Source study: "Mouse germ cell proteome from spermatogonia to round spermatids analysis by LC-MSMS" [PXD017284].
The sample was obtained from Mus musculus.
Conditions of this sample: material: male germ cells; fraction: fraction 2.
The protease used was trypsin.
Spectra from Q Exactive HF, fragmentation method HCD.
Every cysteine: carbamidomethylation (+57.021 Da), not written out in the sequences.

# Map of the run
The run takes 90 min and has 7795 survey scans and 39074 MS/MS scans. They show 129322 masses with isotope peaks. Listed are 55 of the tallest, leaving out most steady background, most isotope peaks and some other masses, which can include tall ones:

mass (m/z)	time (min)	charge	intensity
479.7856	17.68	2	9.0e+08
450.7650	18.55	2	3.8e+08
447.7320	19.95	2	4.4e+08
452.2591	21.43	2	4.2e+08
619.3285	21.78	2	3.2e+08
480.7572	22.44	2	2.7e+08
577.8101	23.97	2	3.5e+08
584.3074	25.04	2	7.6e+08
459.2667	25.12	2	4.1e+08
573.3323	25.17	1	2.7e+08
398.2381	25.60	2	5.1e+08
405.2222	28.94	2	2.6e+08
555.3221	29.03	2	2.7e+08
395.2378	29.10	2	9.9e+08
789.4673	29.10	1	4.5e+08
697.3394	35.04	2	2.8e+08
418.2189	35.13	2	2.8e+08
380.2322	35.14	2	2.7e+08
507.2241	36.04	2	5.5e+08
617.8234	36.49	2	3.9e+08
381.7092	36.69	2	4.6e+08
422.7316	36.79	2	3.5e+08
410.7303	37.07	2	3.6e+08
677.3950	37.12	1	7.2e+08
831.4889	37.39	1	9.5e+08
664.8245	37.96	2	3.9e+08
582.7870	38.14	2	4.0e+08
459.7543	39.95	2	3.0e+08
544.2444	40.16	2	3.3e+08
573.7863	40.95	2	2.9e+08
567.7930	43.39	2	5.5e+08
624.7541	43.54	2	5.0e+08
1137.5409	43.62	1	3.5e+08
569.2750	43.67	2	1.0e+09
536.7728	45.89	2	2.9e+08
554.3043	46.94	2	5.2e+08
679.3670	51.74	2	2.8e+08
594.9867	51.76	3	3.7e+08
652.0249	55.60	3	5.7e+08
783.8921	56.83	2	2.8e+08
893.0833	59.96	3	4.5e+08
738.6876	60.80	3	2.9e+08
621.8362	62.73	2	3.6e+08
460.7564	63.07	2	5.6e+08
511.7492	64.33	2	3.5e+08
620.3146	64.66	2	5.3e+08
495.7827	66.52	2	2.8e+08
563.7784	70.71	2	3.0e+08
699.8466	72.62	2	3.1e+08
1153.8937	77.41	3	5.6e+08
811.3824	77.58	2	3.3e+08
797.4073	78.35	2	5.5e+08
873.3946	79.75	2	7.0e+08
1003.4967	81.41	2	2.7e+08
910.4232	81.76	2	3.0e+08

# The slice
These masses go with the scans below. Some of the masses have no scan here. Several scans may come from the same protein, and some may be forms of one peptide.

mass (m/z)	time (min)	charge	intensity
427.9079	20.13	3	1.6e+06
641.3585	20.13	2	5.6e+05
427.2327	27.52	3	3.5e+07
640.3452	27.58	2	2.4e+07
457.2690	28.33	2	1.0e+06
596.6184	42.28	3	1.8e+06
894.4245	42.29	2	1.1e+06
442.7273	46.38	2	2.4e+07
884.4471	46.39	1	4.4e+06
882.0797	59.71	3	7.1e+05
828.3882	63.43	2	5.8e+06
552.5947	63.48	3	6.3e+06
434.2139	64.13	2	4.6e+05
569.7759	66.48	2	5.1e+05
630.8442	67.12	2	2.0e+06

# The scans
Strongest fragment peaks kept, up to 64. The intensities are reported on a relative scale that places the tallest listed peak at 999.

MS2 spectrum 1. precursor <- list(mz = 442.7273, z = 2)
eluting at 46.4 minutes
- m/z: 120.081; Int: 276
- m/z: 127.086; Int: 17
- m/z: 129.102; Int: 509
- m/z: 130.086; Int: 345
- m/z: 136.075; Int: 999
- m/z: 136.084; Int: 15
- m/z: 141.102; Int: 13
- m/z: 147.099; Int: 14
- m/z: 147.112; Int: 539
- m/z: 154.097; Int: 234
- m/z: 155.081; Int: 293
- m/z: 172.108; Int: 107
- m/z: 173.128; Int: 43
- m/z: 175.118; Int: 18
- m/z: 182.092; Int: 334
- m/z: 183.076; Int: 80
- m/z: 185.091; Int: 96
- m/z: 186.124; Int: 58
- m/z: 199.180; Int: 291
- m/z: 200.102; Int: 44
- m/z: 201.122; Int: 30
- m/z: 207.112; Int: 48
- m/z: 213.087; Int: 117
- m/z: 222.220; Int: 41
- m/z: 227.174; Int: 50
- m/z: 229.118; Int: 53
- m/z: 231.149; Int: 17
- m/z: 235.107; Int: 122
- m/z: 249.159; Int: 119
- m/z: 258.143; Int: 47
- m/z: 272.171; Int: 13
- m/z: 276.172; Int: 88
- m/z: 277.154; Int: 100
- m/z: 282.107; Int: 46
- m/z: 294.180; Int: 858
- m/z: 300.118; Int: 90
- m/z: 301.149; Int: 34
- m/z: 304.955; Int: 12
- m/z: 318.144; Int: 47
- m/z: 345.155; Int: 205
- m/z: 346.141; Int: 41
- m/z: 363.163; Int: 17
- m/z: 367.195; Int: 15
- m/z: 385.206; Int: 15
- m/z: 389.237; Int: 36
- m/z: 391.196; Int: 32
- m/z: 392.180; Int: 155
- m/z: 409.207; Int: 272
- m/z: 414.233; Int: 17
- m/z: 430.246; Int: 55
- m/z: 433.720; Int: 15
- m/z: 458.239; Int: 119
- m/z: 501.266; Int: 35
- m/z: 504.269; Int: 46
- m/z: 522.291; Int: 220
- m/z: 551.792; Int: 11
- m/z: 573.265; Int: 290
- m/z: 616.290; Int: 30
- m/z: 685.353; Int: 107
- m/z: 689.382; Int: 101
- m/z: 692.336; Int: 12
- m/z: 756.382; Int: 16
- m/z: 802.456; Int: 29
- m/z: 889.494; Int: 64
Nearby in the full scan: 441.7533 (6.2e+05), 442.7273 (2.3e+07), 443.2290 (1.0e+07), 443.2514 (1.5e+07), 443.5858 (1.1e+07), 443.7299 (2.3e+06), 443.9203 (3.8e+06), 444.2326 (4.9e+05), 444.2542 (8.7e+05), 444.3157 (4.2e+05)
Putative peptide: QAYLDFK, 99%
Ions assigned: immonium F = 120.081; y1-H2O = 129.102; y1-NH3 = 130.086; immonium Y = 136.075; y1 = 147.112; a2 = 172.108; b2-H2O = 182.092; b2-NH3 = 183.076; b2 = 200.102; internal-LD-CO = 201.122; internal-AY-CO = 207.112; internal-LD = 229.118; internal-AY = 235.107; y2-H2O = 276.172; y2-NH3 = 277.154; y2 = 294.180; b3-H2O = 345.155; b3-NH3 = 346.141; b3 = 363.163; y3-H2O = 391.196; y3-NH3 = 392.180; y3 = 409.207; precursor-H2O²⁺ = 433.720; b4-H2O = 458.239; y4 = 522.291; b5-H2O = 573.265; y5 = 685.353

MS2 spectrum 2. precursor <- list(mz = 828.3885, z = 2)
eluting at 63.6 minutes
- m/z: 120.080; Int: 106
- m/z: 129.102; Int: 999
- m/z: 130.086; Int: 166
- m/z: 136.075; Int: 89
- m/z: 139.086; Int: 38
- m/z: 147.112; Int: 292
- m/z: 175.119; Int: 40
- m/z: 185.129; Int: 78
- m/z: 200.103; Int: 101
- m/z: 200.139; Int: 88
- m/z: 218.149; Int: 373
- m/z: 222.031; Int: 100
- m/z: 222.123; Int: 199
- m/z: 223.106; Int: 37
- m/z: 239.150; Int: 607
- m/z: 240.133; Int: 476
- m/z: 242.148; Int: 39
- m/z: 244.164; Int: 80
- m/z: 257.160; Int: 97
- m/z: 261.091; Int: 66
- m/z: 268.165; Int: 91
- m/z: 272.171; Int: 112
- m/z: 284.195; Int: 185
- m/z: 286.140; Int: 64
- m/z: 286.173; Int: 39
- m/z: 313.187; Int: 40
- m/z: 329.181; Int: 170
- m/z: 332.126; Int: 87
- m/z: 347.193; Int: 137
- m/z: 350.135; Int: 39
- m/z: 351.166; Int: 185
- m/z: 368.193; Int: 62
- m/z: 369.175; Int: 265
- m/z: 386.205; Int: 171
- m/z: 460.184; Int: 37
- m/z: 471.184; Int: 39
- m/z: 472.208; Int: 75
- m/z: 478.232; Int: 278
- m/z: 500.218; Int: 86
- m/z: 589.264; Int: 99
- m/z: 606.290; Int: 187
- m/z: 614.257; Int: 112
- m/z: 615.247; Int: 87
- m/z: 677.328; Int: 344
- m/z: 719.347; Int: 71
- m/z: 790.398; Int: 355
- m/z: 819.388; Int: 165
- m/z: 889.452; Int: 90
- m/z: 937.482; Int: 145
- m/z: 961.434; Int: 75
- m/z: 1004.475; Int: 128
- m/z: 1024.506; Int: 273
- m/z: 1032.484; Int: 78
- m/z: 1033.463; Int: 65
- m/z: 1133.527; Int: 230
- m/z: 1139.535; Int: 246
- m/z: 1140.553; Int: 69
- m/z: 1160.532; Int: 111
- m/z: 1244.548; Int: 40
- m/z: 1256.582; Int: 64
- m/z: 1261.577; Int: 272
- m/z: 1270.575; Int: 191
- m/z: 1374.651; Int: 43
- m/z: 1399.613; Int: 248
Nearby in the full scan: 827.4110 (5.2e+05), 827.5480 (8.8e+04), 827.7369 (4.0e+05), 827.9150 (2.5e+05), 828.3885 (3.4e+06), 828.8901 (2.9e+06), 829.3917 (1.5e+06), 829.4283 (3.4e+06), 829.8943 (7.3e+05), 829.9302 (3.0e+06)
Putative peptide: QKEMDSFLAQMEAK, 99%
Ions assigned: immonium F = 120.080; y1-H2O = 129.102; y1-NH3 = 130.086; y1 = 147.112; internal-LA = 185.129; internal-AQ = 200.103; y2-H2O = 200.139; y2 = 218.149; b2-H2O = 239.150; b2-NH3 = 240.133; b2 = 257.160; internal-EM = 261.091; internal-LAQ = 313.187; y3-H2O = 329.181; internal-MEA = 332.126; y3 = 347.193; internal-DSF = 350.135; b3-H2O = 368.193; b3-NH3 = 369.175; b3 = 386.205; internal-AQME = 460.184; y4 = 478.232; b4-NH3 = 500.218; y5-NH3 = 589.264; y5 = 606.290; b5-H2O = 614.257; b5-NH3 = 615.247; y6 = 677.328; precursor-H2O²⁺ = 819.388; y8 = 937.482; b8-H2O = 961.434; y9 = 1024.506; b9-H2O = 1032.484; b9-NH3 = 1033.463; y10 = 1139.535; b10-H2O = 1160.532; y11 = 1270.575; y12 = 1399.613

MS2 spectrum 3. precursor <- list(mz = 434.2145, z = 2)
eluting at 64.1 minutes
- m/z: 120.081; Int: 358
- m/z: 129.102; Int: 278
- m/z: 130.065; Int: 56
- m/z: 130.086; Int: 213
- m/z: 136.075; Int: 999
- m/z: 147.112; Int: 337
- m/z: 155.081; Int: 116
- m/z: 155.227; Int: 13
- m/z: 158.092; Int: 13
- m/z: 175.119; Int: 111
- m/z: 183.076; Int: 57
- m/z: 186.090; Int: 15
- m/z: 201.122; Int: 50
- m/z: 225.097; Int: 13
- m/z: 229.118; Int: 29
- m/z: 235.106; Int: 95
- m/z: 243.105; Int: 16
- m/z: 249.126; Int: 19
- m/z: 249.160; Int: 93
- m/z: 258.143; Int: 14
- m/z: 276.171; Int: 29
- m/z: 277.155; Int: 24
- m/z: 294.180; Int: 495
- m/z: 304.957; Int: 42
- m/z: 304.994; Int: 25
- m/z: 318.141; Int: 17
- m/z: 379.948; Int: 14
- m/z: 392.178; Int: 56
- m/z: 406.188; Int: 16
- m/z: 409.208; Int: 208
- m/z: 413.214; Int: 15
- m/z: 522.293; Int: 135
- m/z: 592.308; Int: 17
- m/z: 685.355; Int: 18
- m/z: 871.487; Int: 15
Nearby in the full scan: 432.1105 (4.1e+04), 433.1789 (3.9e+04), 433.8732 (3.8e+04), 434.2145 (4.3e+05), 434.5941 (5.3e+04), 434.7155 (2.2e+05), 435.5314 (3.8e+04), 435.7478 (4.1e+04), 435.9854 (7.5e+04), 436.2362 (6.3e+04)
Compared with scan 1, the neutral mass is about 17.03 Da lighter. Shared peaks include that scan's y1, y2, y3, y4 and y5. Moved by the same mass: that scan's b2 to 183.076.
Putative peptide: (pyro)-QAYLDFK, 99%
Ions assigned: immonium F = 120.081; y1-H2O = 129.102; y1-NH3 = 130.086; immonium Y = 136.075; y1 = 147.112; a2 = 155.081; b2 = 183.076; internal-LD-CO = 201.122; internal-LD = 229.118; internal-AY = 235.106; y2-H2O = 276.171; y2-NH3 = 277.155; y2 = 294.180; a3 = 318.141; y3-NH3 = 392.178; y3 = 409.208; y4 = 522.293; y5 = 685.355

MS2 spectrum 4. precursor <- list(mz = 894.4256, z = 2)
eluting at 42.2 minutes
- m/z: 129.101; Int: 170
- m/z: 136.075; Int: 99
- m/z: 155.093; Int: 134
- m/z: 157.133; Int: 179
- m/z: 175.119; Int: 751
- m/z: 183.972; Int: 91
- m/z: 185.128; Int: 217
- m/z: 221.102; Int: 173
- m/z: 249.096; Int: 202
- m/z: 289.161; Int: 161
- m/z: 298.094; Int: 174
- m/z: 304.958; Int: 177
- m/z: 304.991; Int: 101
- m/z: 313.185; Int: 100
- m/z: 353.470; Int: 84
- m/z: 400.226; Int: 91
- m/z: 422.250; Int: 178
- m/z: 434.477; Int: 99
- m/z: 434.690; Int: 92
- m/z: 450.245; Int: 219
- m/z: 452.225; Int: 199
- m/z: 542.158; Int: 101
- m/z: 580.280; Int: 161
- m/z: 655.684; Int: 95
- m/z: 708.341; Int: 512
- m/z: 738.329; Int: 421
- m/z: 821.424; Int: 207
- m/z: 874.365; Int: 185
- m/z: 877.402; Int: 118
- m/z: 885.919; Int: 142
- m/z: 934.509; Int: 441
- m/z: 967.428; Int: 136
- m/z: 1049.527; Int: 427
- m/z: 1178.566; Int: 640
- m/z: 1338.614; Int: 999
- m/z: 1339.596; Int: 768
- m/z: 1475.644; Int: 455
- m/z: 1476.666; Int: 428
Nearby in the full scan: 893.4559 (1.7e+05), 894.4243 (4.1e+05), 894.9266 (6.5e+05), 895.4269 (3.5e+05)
Putative peptide: ALQHCEDLIQQYNR, 99%
Ions assigned: immonium Y = 136.075; a2 = 157.133; y1 = 175.119; b2 = 185.128; y2 = 289.161; internal-HC = 298.094; b3 = 313.185; a4 = 422.250; b4 = 450.245; y3 = 452.225; y4 = 580.280; y5 = 708.341; y11²⁺ = 738.329; y6 = 821.424; precursor-NH3²⁺ = 885.919; y7 = 934.509; b8 = 967.428; y8 = 1049.527; y9 = 1178.566; y10 = 1338.614; y11 = 1475.644

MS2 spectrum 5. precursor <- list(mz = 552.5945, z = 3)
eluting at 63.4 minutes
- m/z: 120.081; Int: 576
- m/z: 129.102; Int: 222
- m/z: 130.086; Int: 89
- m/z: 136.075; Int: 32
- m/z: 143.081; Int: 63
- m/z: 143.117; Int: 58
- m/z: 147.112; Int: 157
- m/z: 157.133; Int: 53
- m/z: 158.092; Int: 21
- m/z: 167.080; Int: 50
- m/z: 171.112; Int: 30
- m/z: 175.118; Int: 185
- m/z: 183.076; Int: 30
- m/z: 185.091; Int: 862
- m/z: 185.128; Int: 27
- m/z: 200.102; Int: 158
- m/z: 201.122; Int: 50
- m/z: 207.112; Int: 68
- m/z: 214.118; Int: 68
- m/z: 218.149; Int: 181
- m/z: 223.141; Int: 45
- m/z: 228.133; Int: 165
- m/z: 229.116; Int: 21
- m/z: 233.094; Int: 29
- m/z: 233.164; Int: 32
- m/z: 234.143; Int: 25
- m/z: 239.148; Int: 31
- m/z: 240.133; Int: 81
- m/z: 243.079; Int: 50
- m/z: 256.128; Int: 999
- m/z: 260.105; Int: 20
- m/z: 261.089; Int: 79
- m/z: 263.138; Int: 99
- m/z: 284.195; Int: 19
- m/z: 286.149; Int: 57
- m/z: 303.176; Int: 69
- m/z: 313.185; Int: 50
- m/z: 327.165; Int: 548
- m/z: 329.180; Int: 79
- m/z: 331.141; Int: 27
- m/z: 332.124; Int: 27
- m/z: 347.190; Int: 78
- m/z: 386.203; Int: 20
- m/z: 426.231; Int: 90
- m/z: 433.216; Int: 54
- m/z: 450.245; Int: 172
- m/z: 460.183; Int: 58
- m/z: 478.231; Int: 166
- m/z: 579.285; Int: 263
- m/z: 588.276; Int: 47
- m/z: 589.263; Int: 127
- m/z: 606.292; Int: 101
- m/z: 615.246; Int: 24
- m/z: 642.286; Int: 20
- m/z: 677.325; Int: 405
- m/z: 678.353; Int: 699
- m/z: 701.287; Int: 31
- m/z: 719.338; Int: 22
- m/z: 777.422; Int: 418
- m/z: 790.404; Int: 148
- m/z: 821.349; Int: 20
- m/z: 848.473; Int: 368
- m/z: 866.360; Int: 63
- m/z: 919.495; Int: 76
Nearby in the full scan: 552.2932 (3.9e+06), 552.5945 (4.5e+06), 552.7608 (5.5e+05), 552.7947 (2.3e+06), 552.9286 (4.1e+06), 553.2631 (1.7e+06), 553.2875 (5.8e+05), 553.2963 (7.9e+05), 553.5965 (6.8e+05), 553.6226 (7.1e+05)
The same neutral mass as scan 2, in a different charge state and at about the same time. The peaks in common include scan 2's b3, y1, y2, y3, y4, y5 and y6.
Putative peptide: QKEMDSFLAQMEAK, 99%
Ions assigned: b2-H2O²⁺ = 120.081; y1-H2O = 129.102; y1-NH3 = 130.086; y1 = 147.112; b3-NH3²⁺ = 185.091; y2-NH3 = 201.122; y2 = 218.149; b2-H2O = 239.148; b2-NH3 = 240.133; internal-LAQ = 313.185; y3-H2O = 329.180; internal-AQM = 331.141; internal-MEA = 332.124; y3 = 347.190; b3 = 386.203; internal-AQME = 460.183; y4 = 478.231; y5-H2O = 588.276; y5-NH3 = 589.263; y5 = 606.292; b5-NH3 = 615.246; y6 = 677.325; b6-H2O = 701.287; y7 = 790.404; b7 = 866.360

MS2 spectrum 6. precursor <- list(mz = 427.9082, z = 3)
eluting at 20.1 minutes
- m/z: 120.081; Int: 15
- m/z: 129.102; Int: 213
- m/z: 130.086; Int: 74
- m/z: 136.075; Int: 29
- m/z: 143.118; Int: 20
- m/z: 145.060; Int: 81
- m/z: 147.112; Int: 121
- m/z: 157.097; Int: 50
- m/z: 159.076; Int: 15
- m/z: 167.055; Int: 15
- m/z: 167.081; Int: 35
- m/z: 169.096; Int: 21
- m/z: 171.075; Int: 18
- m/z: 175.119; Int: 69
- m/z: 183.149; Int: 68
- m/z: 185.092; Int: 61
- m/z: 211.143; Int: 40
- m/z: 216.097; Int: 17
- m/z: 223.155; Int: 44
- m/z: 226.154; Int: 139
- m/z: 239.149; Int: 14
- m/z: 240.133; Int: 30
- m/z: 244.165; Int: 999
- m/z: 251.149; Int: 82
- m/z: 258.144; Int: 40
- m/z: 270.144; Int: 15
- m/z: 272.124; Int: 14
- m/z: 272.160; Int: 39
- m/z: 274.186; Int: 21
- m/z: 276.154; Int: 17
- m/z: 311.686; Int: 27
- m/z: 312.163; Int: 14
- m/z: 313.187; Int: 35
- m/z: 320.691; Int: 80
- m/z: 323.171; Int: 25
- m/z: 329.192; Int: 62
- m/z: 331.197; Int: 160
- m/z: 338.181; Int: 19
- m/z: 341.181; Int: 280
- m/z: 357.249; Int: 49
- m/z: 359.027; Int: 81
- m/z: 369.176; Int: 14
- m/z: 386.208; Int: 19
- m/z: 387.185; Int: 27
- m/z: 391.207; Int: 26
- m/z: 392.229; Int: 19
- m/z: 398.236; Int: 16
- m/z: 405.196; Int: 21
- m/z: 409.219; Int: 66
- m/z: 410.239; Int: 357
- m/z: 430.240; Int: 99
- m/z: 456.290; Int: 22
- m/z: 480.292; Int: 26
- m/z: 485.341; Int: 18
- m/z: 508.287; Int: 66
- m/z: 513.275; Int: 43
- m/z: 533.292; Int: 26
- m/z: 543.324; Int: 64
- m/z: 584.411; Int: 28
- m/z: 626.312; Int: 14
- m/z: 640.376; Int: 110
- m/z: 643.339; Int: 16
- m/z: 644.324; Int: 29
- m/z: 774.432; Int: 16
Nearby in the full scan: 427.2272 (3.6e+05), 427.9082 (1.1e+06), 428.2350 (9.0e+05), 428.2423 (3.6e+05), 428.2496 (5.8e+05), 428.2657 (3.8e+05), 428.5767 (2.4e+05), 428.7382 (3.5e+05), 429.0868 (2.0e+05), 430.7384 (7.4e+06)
Putative peptide: HLSAVLQKEEK, 99%
Ions assigned: y1-H2O = 129.102; y1-NH3 = 130.086; y1 = 147.112; a2 = 223.155; b2 = 251.149; y2-H2O = 258.144; y2 = 276.154; b3 = 338.181; y3-H2O = 387.185; b4-H2O = 391.207; y3 = 405.196; b4 = 409.219; a5 = 480.292; b5 = 508.287; y4 = 533.292; y5-H2O = 643.339; y5-NH3 = 644.324; y6 = 774.432
Probably co-isolated: SGAPLTPGR, 2+, precursor 428.24. Ions: b2 = 145.060; y1 = 175.119; b3 = 216.097; y3 = 329.192; y4 = 430.240; y5 = 543.324; y6 = 640.376

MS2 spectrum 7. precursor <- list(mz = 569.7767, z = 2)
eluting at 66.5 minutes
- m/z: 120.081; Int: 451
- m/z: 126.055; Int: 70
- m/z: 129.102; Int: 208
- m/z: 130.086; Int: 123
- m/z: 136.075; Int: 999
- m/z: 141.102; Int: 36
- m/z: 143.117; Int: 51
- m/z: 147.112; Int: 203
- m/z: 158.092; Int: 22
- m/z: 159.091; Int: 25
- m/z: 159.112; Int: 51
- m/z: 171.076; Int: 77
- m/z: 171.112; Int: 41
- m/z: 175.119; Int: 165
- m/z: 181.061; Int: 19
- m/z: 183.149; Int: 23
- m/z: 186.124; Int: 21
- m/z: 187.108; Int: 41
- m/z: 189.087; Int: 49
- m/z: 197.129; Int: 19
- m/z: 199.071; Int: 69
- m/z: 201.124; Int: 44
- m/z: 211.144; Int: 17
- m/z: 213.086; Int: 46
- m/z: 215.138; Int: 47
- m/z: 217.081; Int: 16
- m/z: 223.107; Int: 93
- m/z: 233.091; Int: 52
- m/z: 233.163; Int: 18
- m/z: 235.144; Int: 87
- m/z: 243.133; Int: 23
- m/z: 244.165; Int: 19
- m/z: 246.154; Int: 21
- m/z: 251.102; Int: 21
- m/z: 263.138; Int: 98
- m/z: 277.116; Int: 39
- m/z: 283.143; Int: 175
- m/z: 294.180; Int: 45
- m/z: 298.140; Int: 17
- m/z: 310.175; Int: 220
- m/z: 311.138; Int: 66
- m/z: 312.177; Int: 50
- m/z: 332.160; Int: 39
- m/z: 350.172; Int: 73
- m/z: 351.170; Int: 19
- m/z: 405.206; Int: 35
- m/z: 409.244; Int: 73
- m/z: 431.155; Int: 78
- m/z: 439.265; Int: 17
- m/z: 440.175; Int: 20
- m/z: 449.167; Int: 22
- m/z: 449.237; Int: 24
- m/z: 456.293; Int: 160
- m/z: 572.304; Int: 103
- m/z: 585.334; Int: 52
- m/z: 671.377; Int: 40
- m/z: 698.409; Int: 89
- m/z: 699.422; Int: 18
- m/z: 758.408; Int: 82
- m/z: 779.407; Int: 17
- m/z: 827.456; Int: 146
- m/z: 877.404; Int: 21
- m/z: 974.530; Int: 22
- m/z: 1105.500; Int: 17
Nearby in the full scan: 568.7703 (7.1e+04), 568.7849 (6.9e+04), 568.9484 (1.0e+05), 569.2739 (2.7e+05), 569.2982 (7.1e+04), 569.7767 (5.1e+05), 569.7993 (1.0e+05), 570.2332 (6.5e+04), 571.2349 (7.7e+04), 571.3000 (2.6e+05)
Putative peptide: ESYSVYVYK isolated at M+1, 90%
Ions assigned: y1-H2O = 129.102; y1-NH3 = 130.086; immonium Y = 136.075; y1 = 147.112; a2 = 189.087; b2-H2O = 199.071; b2 = 217.081; y2 = 310.175; internal-YSV-H2O = 332.160; internal-YSV = 350.172; y3 = 409.244; b4-H2O = 449.167; internal-SVYV = 449.237; y4 = 572.304; y5 = 671.377; y6 = 758.408

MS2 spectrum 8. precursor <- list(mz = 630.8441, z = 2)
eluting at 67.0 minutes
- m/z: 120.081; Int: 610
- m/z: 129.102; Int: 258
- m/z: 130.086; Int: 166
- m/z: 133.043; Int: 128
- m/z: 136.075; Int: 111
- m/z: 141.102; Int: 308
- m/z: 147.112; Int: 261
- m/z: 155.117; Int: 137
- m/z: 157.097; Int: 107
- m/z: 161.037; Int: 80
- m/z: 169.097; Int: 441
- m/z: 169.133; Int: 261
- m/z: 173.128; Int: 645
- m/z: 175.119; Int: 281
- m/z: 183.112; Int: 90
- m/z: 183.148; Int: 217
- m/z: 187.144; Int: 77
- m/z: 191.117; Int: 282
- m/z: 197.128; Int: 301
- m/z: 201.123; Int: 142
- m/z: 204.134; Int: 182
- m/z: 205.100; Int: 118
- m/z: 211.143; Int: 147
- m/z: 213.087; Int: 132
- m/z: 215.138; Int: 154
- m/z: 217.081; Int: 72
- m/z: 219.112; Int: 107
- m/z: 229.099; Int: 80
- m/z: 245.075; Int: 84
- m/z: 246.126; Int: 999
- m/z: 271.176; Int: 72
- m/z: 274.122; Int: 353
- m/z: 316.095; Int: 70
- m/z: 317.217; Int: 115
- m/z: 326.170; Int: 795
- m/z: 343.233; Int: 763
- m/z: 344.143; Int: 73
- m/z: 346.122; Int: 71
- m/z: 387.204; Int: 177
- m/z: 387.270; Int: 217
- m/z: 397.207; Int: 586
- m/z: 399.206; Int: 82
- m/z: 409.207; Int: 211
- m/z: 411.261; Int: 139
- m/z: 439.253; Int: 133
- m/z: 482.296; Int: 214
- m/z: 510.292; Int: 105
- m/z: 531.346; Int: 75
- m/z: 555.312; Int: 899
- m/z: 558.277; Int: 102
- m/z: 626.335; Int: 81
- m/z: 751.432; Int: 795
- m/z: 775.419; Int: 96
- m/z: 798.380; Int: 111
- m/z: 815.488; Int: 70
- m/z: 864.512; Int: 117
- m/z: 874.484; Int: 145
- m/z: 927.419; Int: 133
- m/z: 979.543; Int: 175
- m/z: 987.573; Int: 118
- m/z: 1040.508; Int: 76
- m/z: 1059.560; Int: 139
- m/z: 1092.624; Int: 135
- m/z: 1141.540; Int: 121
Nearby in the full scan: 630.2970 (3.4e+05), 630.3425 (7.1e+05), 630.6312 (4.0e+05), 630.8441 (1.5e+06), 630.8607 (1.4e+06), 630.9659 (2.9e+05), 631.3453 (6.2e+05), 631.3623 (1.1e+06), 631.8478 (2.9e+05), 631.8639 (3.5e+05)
Putative peptide: CLLVEDTLIGK, 99%
Ions assigned: y1-H2O = 129.102; y1-NH3 = 130.086; a1 = 133.043; y1 = 147.112; y2 = 204.134; a2 = 246.126; b2 = 274.122; y3 = 317.217; b3 = 387.204; y5 = 531.346; y7 = 775.419; y8 = 874.484; y9 = 987.573
Probably co-isolated: APLDIPVPDPVK, 2+, precursor 630.86. Ions: b2 = 169.097; y3 = 343.233; b4 = 397.207; b5 = 510.292; y5 = 555.312; y7 = 751.432; y8 = 864.512; y9 = 979.543; y10 = 1092.624

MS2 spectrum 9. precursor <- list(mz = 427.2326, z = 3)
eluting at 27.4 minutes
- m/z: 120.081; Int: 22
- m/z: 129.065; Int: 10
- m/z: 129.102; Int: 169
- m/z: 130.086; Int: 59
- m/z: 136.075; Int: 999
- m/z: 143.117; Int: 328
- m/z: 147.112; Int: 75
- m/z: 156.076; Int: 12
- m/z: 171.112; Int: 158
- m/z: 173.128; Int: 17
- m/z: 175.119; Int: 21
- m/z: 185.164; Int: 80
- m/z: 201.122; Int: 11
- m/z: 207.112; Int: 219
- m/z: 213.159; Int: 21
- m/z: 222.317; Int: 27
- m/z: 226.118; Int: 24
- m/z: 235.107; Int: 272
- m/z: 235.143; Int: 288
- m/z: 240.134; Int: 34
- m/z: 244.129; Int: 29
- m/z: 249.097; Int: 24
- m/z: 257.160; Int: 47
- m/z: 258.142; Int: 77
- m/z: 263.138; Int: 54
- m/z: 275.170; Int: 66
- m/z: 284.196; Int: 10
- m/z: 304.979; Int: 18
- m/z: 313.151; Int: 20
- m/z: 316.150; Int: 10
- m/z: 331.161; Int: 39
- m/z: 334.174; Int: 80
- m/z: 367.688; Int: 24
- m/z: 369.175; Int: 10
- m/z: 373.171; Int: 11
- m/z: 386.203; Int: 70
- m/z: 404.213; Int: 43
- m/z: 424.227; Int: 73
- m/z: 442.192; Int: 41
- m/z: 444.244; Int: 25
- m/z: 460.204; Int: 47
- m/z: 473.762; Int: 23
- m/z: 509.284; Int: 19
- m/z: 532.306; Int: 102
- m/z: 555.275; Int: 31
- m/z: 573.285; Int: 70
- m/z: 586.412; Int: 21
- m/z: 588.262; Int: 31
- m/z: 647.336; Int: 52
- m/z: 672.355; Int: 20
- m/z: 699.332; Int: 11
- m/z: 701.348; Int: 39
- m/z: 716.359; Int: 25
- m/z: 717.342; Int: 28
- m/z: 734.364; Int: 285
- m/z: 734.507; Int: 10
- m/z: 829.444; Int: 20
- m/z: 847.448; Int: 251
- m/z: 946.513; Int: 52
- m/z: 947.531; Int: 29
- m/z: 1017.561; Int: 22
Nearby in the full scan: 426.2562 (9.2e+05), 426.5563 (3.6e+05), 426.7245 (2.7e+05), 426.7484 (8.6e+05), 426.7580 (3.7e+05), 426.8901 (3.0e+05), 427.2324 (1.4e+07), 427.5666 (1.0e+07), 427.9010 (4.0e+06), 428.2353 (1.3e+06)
Putative peptide: VYAVLSDKEQK, 99%
Ions assigned: y1-H2O = 129.102; y1-NH3 = 130.086; immonium Y = 136.075; internal-AV-CO = 143.117; y1 = 147.112; internal-AV = 171.112; internal-LS-CO = 173.128; internal-VL-CO = 185.164; internal-LS = 201.122; internal-YA-CO = 207.112; internal-VL = 213.159; internal-YA = 235.107; a2 = 235.143; internal-DK = 244.129; y2-H2O = 257.160; y2-NH3 = 258.142; b2 = 263.138; y2 = 275.170; internal-AVL = 284.196; internal-SDK-H2O = 313.151; internal-LSD = 316.150; internal-SDK = 331.161; b3 = 334.174; y6²⁺ = 367.688; internal-DKE = 373.171; y3-H2O = 386.203; y3 = 404.213; y7²⁺ = 424.227; internal-LSDK = 444.244; internal-SDKE = 460.204; y8²⁺ = 473.762; y9²⁺ = 509.284; y4 = 532.306; y5 = 647.336; y6-H2O = 716.359; y6-NH3 = 717.342; y6 = 734.364; y7-H2O = 829.444; y7 = 847.448; y8 = 946.513; y9 = 1017.561

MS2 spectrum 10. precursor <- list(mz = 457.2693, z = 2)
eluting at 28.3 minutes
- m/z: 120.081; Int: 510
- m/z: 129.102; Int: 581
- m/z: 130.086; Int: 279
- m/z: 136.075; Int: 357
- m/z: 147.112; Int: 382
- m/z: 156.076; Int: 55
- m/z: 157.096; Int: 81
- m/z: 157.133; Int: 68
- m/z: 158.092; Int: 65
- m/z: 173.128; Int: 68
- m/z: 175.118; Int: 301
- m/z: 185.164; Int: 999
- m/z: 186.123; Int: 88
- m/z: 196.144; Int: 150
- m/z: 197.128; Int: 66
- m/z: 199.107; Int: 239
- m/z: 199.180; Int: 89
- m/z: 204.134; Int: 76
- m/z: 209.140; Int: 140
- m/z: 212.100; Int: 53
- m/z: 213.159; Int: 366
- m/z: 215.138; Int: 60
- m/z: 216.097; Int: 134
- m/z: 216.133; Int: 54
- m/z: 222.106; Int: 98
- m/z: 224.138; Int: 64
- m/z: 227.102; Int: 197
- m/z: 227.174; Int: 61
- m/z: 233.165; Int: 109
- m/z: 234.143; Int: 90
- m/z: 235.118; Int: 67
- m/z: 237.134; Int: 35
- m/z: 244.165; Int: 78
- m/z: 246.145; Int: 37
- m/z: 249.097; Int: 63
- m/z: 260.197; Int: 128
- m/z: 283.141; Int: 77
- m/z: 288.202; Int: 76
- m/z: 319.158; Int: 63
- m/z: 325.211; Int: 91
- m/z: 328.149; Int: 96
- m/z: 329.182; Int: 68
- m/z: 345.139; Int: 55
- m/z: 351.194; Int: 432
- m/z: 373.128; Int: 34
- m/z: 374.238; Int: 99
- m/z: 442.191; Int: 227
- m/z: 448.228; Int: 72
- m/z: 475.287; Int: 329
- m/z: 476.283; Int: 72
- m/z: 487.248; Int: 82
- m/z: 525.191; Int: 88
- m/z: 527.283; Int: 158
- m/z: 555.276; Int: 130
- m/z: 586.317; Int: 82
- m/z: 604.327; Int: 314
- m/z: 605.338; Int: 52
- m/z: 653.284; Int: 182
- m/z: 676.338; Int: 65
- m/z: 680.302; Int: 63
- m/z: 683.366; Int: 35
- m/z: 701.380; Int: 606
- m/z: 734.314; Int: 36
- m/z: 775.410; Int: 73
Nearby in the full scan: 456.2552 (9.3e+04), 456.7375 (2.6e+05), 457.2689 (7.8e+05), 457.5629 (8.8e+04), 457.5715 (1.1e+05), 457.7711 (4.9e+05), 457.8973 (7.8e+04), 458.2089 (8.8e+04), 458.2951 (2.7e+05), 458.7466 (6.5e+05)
Putative peptide: IVPETNLK, 99%
Ions assigned: y1-H2O = 129.102; y1-NH3 = 130.086; y1 = 147.112; a2 = 185.164; internal-VP = 197.128; internal-PE-CO = 199.107; b2 = 213.159; internal-TN = 216.097; internal-PE = 227.102; y2 = 260.197; internal-PET = 328.149; internal-TNL = 329.182; internal-ETN = 345.139; y6²⁺ = 351.194; y3 = 374.238; internal-PETN = 442.191; y4 = 475.287; internal-PETNL = 555.276; y5-H2O = 586.317; y5 = 604.327; y6-H2O = 683.366; y6 = 701.380

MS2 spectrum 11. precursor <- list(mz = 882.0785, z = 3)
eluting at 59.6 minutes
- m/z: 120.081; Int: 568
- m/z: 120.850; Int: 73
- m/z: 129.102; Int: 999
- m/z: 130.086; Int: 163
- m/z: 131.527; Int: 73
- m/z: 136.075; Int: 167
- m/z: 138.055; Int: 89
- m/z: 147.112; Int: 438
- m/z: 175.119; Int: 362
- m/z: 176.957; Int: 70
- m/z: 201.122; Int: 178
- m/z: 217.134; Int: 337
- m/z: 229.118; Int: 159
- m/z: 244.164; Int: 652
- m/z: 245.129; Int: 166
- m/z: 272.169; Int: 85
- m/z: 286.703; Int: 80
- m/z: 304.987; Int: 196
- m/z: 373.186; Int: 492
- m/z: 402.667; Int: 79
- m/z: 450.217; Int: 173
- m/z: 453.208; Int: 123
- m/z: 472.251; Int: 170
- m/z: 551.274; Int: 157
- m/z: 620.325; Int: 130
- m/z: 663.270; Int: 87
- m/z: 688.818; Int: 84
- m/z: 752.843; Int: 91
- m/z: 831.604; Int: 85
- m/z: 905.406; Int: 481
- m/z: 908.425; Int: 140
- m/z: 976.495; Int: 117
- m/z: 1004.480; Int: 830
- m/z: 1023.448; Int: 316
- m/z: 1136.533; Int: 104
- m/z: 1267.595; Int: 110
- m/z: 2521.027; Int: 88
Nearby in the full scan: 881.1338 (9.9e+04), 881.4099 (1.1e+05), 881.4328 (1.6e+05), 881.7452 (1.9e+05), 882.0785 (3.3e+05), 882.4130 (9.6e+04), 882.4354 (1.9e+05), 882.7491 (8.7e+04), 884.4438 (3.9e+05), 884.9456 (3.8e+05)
Putative peptide: VELHSHSDVPFQMLDSNSGLSSEK isolated at M+1, 90%
Ions assigned: immonium F = 120.081; y1-H2O = 129.102; y1-NH3 = 130.086; y1 = 147.112; a2 = 201.122; internal-PF-CO = 217.134; b2 = 229.118; internal-PF = 245.129; internal-PFQ = 373.186; y4 = 450.217; b8²⁺ = 453.208; internal-VPFQ = 472.251; b10²⁺ = 551.274; y6 = 620.325; b8 = 905.406; y9 = 908.425; b9 = 1004.480; y10 = 1023.448; y11 = 1136.533; y12 = 1267.595

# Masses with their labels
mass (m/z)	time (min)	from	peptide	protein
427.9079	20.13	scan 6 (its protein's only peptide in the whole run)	HLSAVLQKEEK	Brip1 (rests on one peptide)
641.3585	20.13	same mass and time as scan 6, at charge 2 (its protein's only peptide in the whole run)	HLSAVLQKEEK	Brip1 (rests on one peptide)
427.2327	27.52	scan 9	VYAVLSDKEQK	Dnajc9
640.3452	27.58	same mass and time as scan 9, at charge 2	VYAVLSDKEQK	Dnajc9
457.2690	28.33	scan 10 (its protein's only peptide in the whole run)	IVPETNLK	Dipk1a (rests on one peptide)
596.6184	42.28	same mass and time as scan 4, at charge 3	ALQHCEDLIQQYNR	Wapl
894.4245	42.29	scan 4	ALQHCEDLIQQYNR	Wapl
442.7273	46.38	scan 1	QAYLDFK	Dnajc9
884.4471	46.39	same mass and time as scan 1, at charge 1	QAYLDFK	Dnajc9
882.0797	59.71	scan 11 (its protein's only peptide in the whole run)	VELHSHSDVPFQMLDSNSGLSSEK isolated at M+1	Ip6k1 (rests on one peptide)
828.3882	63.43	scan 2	QKEMDSFLAQMEAK	Dnajc9
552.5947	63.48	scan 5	QKEMDSFLAQMEAK	Dnajc9
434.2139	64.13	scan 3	(pyro)-QAYLDFK	Dnajc9
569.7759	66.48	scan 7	ESYSVYVYK isolated at M+1	H2bc4 (or a close relative)
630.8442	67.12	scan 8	CLLVEDTLIGK	Wapl

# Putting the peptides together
- Scans 1, 2, 3, 5 and 9: 3 peptides of DnaJ homolog subfamily C member 9 (Dnajc9, Q91WN1). These scans cover residues 65-75, 132-138 and 228-241 of its 259 residues.
- Scans 4 and 8: 2 peptides of Wings apart-like protein homolog (Wapl, Q65Z40). These scans cover residues 133-143 and 897-910 of its 1200 residues.